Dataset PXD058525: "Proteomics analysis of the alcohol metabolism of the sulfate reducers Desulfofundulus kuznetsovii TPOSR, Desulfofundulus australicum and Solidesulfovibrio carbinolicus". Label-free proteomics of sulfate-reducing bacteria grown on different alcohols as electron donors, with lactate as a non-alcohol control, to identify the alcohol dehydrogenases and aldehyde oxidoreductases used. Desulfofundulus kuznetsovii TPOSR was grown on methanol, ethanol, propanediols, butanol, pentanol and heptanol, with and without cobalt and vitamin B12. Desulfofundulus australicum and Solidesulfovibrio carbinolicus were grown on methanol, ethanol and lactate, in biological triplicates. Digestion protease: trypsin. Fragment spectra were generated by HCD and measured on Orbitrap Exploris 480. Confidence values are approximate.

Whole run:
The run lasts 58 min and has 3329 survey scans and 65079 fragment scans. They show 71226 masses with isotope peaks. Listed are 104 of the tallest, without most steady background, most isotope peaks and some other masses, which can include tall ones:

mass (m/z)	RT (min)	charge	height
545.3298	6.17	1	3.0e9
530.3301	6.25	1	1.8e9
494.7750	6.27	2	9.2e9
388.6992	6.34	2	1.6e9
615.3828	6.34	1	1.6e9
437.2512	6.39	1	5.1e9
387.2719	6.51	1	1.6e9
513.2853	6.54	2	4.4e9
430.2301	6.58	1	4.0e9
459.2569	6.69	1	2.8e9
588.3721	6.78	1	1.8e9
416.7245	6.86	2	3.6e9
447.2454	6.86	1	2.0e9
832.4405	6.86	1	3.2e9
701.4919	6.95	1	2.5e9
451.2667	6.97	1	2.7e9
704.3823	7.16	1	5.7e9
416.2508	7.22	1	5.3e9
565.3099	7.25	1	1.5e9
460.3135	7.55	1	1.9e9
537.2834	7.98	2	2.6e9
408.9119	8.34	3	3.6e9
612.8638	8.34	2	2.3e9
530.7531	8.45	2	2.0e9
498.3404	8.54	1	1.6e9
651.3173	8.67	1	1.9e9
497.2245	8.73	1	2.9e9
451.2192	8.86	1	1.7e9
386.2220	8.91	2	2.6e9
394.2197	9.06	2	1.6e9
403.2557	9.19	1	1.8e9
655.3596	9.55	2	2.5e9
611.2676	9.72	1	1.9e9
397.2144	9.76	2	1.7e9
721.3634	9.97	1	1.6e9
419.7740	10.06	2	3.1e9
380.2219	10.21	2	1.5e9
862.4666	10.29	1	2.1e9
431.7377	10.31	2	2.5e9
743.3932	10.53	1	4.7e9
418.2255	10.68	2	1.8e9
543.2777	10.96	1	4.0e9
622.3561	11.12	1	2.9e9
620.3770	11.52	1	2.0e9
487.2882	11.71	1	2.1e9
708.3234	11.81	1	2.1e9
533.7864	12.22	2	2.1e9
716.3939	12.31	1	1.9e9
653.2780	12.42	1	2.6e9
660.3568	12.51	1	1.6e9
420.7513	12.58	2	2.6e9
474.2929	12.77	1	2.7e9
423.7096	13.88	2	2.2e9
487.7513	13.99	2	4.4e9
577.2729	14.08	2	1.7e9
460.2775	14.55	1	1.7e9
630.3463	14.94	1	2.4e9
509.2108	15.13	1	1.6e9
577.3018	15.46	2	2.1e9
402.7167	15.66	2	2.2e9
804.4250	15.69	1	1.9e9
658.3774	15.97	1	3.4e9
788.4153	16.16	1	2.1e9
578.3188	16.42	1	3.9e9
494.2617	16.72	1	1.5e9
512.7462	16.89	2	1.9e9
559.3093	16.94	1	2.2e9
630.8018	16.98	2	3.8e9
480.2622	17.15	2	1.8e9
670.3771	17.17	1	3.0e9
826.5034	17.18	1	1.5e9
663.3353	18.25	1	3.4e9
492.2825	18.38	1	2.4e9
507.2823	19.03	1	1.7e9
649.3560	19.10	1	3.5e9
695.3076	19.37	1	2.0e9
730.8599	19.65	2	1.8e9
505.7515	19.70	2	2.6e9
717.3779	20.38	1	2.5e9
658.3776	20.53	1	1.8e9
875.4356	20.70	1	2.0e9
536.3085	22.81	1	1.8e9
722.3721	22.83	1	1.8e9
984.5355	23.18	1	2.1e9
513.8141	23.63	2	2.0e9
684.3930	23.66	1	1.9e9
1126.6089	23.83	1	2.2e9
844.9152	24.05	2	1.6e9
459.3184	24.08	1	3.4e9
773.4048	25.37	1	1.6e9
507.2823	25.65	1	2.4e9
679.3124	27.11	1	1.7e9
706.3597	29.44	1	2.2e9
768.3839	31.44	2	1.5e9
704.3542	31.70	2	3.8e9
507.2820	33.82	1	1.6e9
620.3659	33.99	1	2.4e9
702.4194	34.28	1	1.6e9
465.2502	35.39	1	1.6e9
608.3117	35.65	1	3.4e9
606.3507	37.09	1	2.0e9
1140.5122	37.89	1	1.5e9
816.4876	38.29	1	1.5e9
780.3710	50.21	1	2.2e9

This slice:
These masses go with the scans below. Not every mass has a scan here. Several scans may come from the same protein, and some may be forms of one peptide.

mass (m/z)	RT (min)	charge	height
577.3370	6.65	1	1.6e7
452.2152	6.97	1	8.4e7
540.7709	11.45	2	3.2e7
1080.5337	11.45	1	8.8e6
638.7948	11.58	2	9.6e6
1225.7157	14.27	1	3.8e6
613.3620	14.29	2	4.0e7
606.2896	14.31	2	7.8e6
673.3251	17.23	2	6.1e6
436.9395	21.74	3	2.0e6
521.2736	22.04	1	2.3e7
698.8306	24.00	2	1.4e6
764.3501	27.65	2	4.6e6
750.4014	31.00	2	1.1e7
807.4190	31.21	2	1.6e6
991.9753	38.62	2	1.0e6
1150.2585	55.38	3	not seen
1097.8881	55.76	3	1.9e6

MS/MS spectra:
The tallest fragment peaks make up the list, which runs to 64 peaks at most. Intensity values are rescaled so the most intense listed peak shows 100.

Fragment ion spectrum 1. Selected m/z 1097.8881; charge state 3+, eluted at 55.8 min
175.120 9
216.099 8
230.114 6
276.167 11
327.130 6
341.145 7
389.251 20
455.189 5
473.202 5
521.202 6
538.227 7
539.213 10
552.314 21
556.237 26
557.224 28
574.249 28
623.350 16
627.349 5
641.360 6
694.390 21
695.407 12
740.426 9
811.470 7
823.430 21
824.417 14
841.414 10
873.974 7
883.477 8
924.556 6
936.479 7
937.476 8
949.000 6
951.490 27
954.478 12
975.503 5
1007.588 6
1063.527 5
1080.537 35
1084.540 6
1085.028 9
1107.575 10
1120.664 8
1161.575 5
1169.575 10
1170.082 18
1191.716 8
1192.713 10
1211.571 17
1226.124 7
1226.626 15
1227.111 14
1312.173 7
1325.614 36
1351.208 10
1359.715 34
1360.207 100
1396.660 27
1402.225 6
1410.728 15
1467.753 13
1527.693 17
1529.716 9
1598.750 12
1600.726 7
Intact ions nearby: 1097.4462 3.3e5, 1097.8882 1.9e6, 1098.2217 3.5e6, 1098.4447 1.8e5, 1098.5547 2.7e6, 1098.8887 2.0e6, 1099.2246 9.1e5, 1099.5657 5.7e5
Explained peaks: y1 +R 175.12, y2 +T 276.17, y3 +L 389.25, y4 +Y 552.31, y5 +A 623.35, y6 +A 694.39, y7 +E 823.43, y8 +Q 951.49, y9 +E 1080.54, y10 +M 1211.57, y11 +N 1325.61, y12 +A 1396.66, y13 +M 1527.69, y14 +A 1598.75, y20²⁺ 1084.54, y22²⁺ +GL 1169.58, y23²⁺ +I 1226.12, y26²⁺ +PGI 1359.72, b3 +AGT 230.11, b5 +EN 473.20, b6 +T 574.25, b9 +PGI 841.41, b10 +I 954.48, y26-NH3²⁺ 1351.21, b4-H2O 341.15, b5-H2O 455.19, b6-H2O 556.24, b6-NH3 557.22, b10-H2O 936.48, b10-NH3 937.48, b12-NH3 1107.58, b19-H2O²⁺ 873.97, b21-NH3²⁺ 975.50, internal NT 216.10, y22²⁺ 13C 1170.08, y23²⁺ 13C 1226.63, y26²⁺ 13C 1360.21
Match: AGTENTPGIIGLGKAAELAMANMEQEAAYLTR (prob. 99%)

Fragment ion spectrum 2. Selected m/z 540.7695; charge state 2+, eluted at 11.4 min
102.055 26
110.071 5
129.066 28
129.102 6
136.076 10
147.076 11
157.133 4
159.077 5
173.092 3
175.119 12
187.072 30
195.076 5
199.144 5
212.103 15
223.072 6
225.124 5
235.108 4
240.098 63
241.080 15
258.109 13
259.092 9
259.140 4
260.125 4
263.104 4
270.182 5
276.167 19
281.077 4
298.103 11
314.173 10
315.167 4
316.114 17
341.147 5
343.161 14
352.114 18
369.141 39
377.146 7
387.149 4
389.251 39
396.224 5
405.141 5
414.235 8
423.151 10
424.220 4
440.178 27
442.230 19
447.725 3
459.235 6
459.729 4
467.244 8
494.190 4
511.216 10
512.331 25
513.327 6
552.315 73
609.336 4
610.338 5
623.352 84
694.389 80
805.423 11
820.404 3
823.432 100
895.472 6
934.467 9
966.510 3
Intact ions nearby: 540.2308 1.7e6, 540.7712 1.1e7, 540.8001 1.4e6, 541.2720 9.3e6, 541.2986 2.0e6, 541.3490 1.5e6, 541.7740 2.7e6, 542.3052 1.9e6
Compared with scan 1, the neutral mass is about 2211.12 Da lighter. Shared peaks include that scan's y1, y2, y3, y4, y5, y6 and y7.
Explained peaks: y1 +R 175.12, y2 +T 276.17, y3 +L 389.25, y4 +Y 552.32, y5 +A 623.35, y6 +A 694.39, y7 +E 823.43, b2 +EQ 258.11, b3 +E 387.15, y2-NH3 259.14, y7-H2O 805.42, y8-NH3 934.47, y8-H2O²⁺ 467.24, b2-H2O 240.10, b2-NH3 241.08, b3-H2O 369.14, b4-H2O 440.18, b5-H2O 511.22, a1 102.06, internal AY 235.11, imm Y 136.08
Match: EQEAAYLTR (prob. 99%)

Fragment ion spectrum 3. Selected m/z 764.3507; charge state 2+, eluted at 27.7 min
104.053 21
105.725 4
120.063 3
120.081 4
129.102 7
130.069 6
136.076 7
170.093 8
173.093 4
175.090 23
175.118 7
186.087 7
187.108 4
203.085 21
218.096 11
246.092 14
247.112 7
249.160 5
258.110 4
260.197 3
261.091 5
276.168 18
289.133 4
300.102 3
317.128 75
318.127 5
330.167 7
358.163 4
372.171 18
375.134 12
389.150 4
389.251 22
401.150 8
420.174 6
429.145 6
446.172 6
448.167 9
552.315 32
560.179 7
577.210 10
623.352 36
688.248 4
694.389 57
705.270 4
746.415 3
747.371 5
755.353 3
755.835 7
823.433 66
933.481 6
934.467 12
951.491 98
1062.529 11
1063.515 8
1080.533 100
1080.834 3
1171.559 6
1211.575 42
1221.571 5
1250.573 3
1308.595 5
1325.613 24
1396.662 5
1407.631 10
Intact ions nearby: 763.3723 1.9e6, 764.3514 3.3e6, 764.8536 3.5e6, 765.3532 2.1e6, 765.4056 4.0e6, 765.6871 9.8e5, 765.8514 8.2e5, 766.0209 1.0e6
Relative to scan 2, the neutral mass is about 447.16 Da heavier. Recurring here: that scan's y1, y2, y3, y4, y5, y6 and y7. Moved by the same mass: scan 2's b2 to 705.27 (b6 here).
Explained peaks: y1 +R 175.12, y2 +T 276.17, y3 +L 389.25, y4 +Y 552.32, y5 +A 623.35, y6 +A 694.39, y7 +E 823.43, y8 +Q 951.49, y9 +E 1080.53, y10 +M 1211.58, y11 +N 1325.61, y12 +A 1396.66, b2 +MA 203.09, b3 +N 317.13, b4 +M 448.17, b5 +E 577.21, b6 +Q 705.27, y8-H2O 933.48, y8-NH3 934.47, y9-H2O 1062.53, y9-NH3 1063.52, y11-NH3 1308.60, b3-NH3 300.10, b6-NH3 688.25, a2 175.09, a3 289.13, a4 420.17, p-NH3²⁺ 755.84, internal AN 186.09, internal NM-CO 218.10, internal NM 246.09, internal EQ 258.11, internal ME 261.09, internal NME 375.13, internal MEQ 389.15, internal ANME 446.17, imm M 104.05, imm Y 136.08
Match: MANMEQEAAYLTR (prob. 99%)

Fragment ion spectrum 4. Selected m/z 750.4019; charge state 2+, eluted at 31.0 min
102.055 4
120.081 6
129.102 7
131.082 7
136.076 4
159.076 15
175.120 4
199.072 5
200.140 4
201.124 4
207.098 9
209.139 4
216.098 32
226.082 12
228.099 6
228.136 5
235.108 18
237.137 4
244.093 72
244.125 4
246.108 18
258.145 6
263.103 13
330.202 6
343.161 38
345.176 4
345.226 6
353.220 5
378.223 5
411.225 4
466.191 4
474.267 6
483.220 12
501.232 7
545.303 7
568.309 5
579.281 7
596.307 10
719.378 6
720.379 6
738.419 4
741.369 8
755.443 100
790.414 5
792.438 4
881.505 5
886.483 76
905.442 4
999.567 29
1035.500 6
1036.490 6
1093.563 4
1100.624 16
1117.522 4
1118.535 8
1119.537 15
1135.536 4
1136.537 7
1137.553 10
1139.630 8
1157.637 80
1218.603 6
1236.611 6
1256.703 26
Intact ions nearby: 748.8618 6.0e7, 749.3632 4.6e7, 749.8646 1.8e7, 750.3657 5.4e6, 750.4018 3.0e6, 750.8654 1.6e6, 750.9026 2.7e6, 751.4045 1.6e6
Explained peaks: y1 +R 175.12, y3 +IG 345.23, y4 +E 474.27, y5 +A 545.30, y7 +PI 755.44, y7²⁺ 378.22, y8 +M 886.48, y9 +I 999.57, y10 +T 1100.62, y11 +G 1157.64, y12 +V 1256.70, b2 +NE 244.09, b3 +V 343.16, b5 +GT 501.23, y7-NH3 738.42, y11-H2O 1139.63, b2-H2O 226.08, b5-H2O 483.22, b6-H2O 596.31, b11-H2O 1137.55, a2 216.10, internal GT-CO 131.08, internal GT 159.08, internal VGT 258.15, internal PIAE 411.23, imm E 102.06
Match: NEVGTIMPIAEIGR (prob. 99%)

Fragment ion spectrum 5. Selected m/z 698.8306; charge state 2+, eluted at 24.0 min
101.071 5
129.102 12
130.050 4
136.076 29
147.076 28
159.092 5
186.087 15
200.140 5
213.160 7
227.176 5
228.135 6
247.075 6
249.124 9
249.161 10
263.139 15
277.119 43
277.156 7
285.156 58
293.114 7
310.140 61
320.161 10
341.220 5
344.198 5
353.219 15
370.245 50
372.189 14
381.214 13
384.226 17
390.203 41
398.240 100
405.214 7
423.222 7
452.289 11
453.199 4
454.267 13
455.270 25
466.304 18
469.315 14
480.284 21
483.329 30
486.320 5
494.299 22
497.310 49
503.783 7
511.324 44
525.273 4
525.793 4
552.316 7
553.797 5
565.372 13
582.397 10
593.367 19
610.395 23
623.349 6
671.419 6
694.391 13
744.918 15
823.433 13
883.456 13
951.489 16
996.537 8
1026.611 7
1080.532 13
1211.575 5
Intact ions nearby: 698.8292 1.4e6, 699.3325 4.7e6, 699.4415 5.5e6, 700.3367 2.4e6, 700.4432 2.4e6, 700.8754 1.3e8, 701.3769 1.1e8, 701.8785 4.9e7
Compared with scan 3, the neutral mass is about 131.04 Da lighter. Recurring here: scan 3's y4, y5, y6, y7, y8, y9 and y10. Moved by the same mass: that scan's b3 to 186.09 (b2 here).
Explained peaks: y4 552.32, y5 +A 623.35, y6 +A 694.39, y7 +E 823.43, y8 +Q 951.49, y9 +E 1080.53, y10 +M 1211.58, b2 +AN 186.09, imm Q 101.07, imm Y 136.08
Match: ANMEQEAAYLTR (prob. 90%)

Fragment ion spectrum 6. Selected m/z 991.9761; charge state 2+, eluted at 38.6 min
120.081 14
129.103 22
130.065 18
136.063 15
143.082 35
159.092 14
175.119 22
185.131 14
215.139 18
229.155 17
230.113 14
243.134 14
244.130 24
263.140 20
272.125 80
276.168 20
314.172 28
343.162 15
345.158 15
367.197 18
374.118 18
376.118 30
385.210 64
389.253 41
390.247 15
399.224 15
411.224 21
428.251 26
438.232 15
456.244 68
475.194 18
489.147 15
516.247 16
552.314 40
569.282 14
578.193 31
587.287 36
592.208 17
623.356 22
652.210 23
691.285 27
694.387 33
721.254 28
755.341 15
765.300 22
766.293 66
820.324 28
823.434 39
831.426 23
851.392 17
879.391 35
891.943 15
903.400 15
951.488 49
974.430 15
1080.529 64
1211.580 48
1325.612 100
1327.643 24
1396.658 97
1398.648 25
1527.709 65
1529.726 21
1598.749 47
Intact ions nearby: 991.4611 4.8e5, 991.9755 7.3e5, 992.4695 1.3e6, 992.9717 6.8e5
Compared with scan 3, this peptide measures about 455.25 Da heavier. Recurring here: that scan's y5, y6, y7, y8, y9, y10, y11 and y12. Shifted by that mass: that scan's b4 to 903.40 (b9 here).
Explained peaks: y1 +R 175.12, y2 +T 276.17, y3 +L 389.25, y4 +Y 552.31, y5 +A 623.36, y6 +A 694.39, y7 +E 823.43, y8 +Q 951.49, y9 +E 1080.53, y10 +M 1211.58, y11 +N 1325.61, y12 +A 1396.66, y13 +M 1527.71, y14 +A 1598.75, b2 +AA 143.08, b3 +E 272.13, b4 +L 385.21, b5 +A 456.24, b6 +M 587.29, b9 +ANM 903.40, b4-H2O 367.20, b5-H2O 438.23, b6-H2O 569.28, b8-NH3 755.34, a3 244.13, a5 428.25, internal LA 185.13, internal LT 215.14, internal EL 243.13, internal AEL 314.17
Match: AAELAMANMEQEAAYLTR (prob. 99%)

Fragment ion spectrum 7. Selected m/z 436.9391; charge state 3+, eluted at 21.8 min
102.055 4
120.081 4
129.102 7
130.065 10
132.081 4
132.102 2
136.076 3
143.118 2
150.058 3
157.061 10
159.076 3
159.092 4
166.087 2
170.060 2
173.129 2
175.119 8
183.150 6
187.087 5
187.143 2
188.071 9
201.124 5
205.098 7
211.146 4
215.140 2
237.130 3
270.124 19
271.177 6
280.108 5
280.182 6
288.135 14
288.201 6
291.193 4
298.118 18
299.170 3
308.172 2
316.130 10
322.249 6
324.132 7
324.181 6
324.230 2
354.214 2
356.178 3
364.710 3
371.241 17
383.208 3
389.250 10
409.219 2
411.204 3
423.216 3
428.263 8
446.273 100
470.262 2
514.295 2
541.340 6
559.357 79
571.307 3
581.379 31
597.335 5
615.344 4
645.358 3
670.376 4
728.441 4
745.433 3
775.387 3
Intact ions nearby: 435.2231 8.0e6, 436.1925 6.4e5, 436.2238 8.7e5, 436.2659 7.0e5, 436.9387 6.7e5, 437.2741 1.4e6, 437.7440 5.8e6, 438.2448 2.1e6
Explained peaks: y1 +R 175.12, y3 +PV 371.24, y5 +PL 581.38, y5²⁺ 291.19, b5 514.30, b6 +T 615.34, b6²⁺ 308.17, b7 +L 728.44, y3-NH3 354.21, y7-H2O²⁺ 389.25, b4-H2O 383.21, b6-H2O 597.34, b6-H2O²⁺ 299.17
Match: SKGQITLPLPVR (prob. 90%)

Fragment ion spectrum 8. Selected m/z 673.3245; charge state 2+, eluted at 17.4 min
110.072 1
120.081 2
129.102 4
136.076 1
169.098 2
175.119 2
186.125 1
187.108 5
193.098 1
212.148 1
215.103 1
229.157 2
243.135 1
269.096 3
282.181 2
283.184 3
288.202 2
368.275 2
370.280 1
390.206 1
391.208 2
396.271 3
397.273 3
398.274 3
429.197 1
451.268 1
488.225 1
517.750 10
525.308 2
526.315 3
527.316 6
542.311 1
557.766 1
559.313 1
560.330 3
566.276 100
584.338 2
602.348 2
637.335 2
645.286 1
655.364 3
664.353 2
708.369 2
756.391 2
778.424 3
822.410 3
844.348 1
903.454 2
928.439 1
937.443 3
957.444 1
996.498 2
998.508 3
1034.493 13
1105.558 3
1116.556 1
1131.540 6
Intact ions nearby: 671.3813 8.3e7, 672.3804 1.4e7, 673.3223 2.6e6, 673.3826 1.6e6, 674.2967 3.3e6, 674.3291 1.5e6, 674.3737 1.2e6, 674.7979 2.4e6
Explained peaks: y1 +R 175.12, y2 +I 288.20, y3 +Y 451.27, y5 +GE 637.34, y6 +A 708.37, y7 +N 822.41, y8 +D 937.44, y9 +P 1034.49, y9²⁺ 517.75, y10 +P 1131.54, y10²⁺ 566.28, b2 +DV 215.10, y10-NH3²⁺ 557.77, a2 187.11, imm Y 136.08
Match: DVPPDNAGEYIR (prob. 99%)

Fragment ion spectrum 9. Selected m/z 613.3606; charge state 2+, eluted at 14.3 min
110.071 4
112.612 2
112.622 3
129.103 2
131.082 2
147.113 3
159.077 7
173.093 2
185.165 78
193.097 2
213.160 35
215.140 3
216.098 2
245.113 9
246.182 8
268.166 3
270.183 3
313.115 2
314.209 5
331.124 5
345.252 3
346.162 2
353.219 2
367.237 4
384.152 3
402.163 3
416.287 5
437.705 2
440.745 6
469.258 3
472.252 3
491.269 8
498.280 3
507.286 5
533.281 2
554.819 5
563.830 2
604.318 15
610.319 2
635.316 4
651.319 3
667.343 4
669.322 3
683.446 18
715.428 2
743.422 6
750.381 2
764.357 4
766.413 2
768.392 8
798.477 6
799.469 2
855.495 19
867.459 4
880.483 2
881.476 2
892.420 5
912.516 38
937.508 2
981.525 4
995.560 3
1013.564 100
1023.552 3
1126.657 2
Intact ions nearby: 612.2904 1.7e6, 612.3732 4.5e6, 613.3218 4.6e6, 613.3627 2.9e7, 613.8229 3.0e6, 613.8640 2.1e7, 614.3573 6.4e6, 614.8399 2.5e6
Explained peaks: y1 +K 147.11, y2 +V 246.18, y3 +V 345.25, y4 +A 416.29, y7 +APV 683.45, y8 +D 798.48, y9 +G 855.50, y10 +G 912.52, y11 +T 1013.56, y11²⁺ 507.29, y12 +I 1126.66, y12²⁺ 563.83, b2 +VI 213.16, b3 +T 314.21, b10 881.48, y1-H2O 129.10, y11-H2O 995.56, y11-H2O²⁺ 498.28, y12-H2O²⁺ 554.82, b4-H2O 353.22, a2 185.17, internal TG-CO 131.08, internal TG 159.08, internal IT 215.14, internal TGG 216.10, internal APV 268.17, internal VAV 270.18, internal TGGD 331.12, internal PVAV 367.24
Match: VITGGDAPVAVVK (prob. 99%)

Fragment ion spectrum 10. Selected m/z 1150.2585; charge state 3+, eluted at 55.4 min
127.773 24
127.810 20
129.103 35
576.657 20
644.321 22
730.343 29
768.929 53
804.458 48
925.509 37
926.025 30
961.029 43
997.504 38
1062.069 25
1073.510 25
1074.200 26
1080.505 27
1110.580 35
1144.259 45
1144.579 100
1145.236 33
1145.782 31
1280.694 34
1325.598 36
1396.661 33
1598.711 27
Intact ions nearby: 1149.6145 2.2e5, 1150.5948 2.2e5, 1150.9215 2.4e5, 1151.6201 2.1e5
Explained peaks: y11 1325.60, y12 +A 1396.66, y14 +AM 1598.71, y31³⁺ 1074.20, b7 730.34, b10 +PGI 997.50, b11 +I 1110.58, b13 +GL 1280.69, b16²⁺ +GKA 768.93, b17²⁺ +A 804.46, b19²⁺ +EL 925.51, b20²⁺ +A 961.03, b22²⁺ +MA 1062.07, p-NH3³⁺ 1144.26
Match: RAGTENTPGIIGLGKAAELAMANMEQEAAYLTR as its M+1 isotope (prob. 90%)

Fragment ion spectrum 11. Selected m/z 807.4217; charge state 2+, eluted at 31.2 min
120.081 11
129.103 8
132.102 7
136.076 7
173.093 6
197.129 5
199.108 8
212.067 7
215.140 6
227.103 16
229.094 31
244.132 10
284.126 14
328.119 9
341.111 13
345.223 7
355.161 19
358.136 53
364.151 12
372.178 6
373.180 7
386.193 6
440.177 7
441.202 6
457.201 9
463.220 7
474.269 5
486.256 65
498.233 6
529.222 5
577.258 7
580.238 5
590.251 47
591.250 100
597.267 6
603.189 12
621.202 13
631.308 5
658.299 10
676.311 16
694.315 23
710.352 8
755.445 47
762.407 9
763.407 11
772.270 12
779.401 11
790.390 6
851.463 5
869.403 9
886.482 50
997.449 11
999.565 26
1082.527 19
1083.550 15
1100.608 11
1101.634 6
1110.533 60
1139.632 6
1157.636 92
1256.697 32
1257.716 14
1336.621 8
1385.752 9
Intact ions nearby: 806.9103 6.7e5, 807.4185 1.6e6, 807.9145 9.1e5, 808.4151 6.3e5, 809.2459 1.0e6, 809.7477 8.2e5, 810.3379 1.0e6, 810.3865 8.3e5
Compared with scan 4, the neutral mass is about 114.04 Da heavier. The peaks in common include scan 4's y3, y4, y7, y8, y9, y10, y11 and y12. Shifted by that mass: scan 4's b2 to 358.14 (b3 here), b3 to 457.20 (b4 here).
Explained peaks: y3 +IGR 345.22, y4 +E 474.27, y7 +PIA 755.45, y8 +M 886.48, y9 +I 999.57, y10 +T 1100.61, y11 +G 1157.64, y12 +V 1256.70, y13 +E 1385.75, b2 +NN 229.09, b3 +E 358.14, b4 +V 457.20, y11-H2O 1139.63, b2-NH3 212.07, b3-NH3 341.11, b4-NH3 440.18, b6-H2O 597.27, b7-H2O 710.35
Match: NNEVGTIMPIAEIGR (prob. 99%)

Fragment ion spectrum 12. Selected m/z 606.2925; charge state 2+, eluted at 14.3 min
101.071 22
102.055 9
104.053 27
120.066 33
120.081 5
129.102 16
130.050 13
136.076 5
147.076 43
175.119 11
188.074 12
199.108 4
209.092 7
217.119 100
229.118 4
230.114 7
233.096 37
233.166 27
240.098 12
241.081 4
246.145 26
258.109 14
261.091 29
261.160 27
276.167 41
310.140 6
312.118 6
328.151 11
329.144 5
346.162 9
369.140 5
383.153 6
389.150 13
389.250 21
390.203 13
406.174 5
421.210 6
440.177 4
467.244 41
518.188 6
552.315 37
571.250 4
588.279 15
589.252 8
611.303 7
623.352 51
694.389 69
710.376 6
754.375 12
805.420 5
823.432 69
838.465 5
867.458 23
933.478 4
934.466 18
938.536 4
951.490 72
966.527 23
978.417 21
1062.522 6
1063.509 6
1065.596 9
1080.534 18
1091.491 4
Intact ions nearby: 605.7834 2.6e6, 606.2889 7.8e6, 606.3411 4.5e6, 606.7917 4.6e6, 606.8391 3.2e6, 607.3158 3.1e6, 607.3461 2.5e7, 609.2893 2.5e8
Compared with scan 2, this peptide measures about 131.05 Da heavier. The peaks in common include scan 2's y1, y2, y3, y4, y5, y6 and y7. Moved by the same mass: scan 2's b2 to 389.15 (b3 here), b3 to 518.19 (b4 here).
Explained peaks: y1 +R 175.12, y2 +T 276.17, y3 +L 389.25, y4 +Y 552.32, y5 +A 623.35, y6 +A 694.39, y7 +E 823.43, y8 +Q 951.49, y9 +E 1080.53, b2 +ME 261.09, b3 +Q 389.15, b4 +E 518.19, y7-H2O 805.42, y8-H2O 933.48, y8-NH3 934.47, y8-H2O²⁺ 467.24, y9-H2O 1062.52, y9-NH3 1063.51, a2 233.10, internal EQ-CO 230.11, internal EQ-H2O 240.10, internal EQ 258.11, internal QEA 329.14, imm Q 101.07, imm E 102.06, imm M 104.05, imm Y 136.08
Match: MEQEAAYLTR (prob. 99%)

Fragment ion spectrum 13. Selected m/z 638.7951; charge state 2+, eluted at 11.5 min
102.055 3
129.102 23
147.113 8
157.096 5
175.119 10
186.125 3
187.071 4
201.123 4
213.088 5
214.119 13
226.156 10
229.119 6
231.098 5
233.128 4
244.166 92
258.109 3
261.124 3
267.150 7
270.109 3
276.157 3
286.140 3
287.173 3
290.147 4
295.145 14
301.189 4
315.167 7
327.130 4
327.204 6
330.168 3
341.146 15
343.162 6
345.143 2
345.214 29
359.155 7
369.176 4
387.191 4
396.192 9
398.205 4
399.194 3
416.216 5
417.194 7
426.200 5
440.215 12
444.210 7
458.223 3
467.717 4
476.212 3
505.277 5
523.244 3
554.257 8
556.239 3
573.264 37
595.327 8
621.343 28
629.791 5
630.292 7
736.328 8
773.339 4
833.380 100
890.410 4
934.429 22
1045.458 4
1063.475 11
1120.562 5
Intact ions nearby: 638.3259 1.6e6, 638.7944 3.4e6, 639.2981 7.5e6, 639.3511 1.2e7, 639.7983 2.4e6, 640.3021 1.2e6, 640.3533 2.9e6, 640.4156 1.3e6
Explained peaks: y1 +R 175.12, y2 +D 290.15, y4 +GE 476.21, y5 +P 573.26, y6 +Y 736.33, y7 +P 833.38, y7²⁺ 417.19, y8 +T 934.43, y8²⁺ 467.72, y9 +E 1063.48, b3 +GGV 214.12, b4 +E 343.16, b5 +T 444.21, y5-NH3 556.24, y9-H2O 1045.46, b5-H2O 426.20, a3 186.13, a4 315.17, a5 416.22, p-H2O²⁺ 629.79, internal GV-CO 129.10, internal GV 157.10, internal GE 187.07, internal VE-CO 201.12, internal ET-H2O 213.09, internal VE 229.12, internal ET 231.10, internal PY-CO 233.13, internal PY 261.12, internal GVE 286.14, internal VET 330.17, internal GVET 387.19, imm E 102.06, p-H2O²⁺ 13C 630.29
Match: GGVETPYPGEDR (prob. 99%)

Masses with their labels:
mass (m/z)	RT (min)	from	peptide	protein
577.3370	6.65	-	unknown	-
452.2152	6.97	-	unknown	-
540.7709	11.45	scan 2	EQEAAYLTR	iscS
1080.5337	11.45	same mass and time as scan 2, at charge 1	EQEAAYLTR	iscS
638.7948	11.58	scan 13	GGVETPYPGEDR	gpmI
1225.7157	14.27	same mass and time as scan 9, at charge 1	VITGGDAPVAVVK	gpmI
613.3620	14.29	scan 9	VITGGDAPVAVVK	gpmI
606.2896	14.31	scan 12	MEQEAAYLTR	iscS
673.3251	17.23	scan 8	DVPPDNAGEYIR	gpmI
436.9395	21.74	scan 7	SKGQITLPLPVR	SpoVT-AbrB domain-containing protein (A0A1M6AG85)
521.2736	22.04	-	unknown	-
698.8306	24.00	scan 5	ANMEQEAAYLTR	iscS
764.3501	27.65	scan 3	MANMEQEAAYLTR	iscS
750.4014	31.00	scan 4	NEVGTIMPIAEIGR	iscS
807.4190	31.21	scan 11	NNEVGTIMPIAEIGR	iscS
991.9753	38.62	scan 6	AAELAMANMEQEAAYLTR	iscS
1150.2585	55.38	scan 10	RAGTENTPGIIGLGKAAELAMANMEQEAAYLTR as its M+1 isotope	iscS
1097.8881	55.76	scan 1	AGTENTPGIIGLGKAAELAMANMEQEAAYLTR	iscS

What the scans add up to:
- Scans 1, 2, 3, 4, 5, 6, 10, 11 and 12: 9 peptides of Cysteine desulfurase IscS (iscS, A0A1M6IDC8, Desulfofundulus thermosubterraneus). These scans cover residues 151-165 and 236-268 of its 408 residues.
- Scans 8, 9 and 13: 3 peptides of 2,3-bisphosphoglycerate-independent phosphoglycerate mutase (gpmI, A0A1M6C4R3, Desulfofundulus thermosubterraneus). These scans cover residues 156-167, 239-251 and 346-357 of its 515 residues.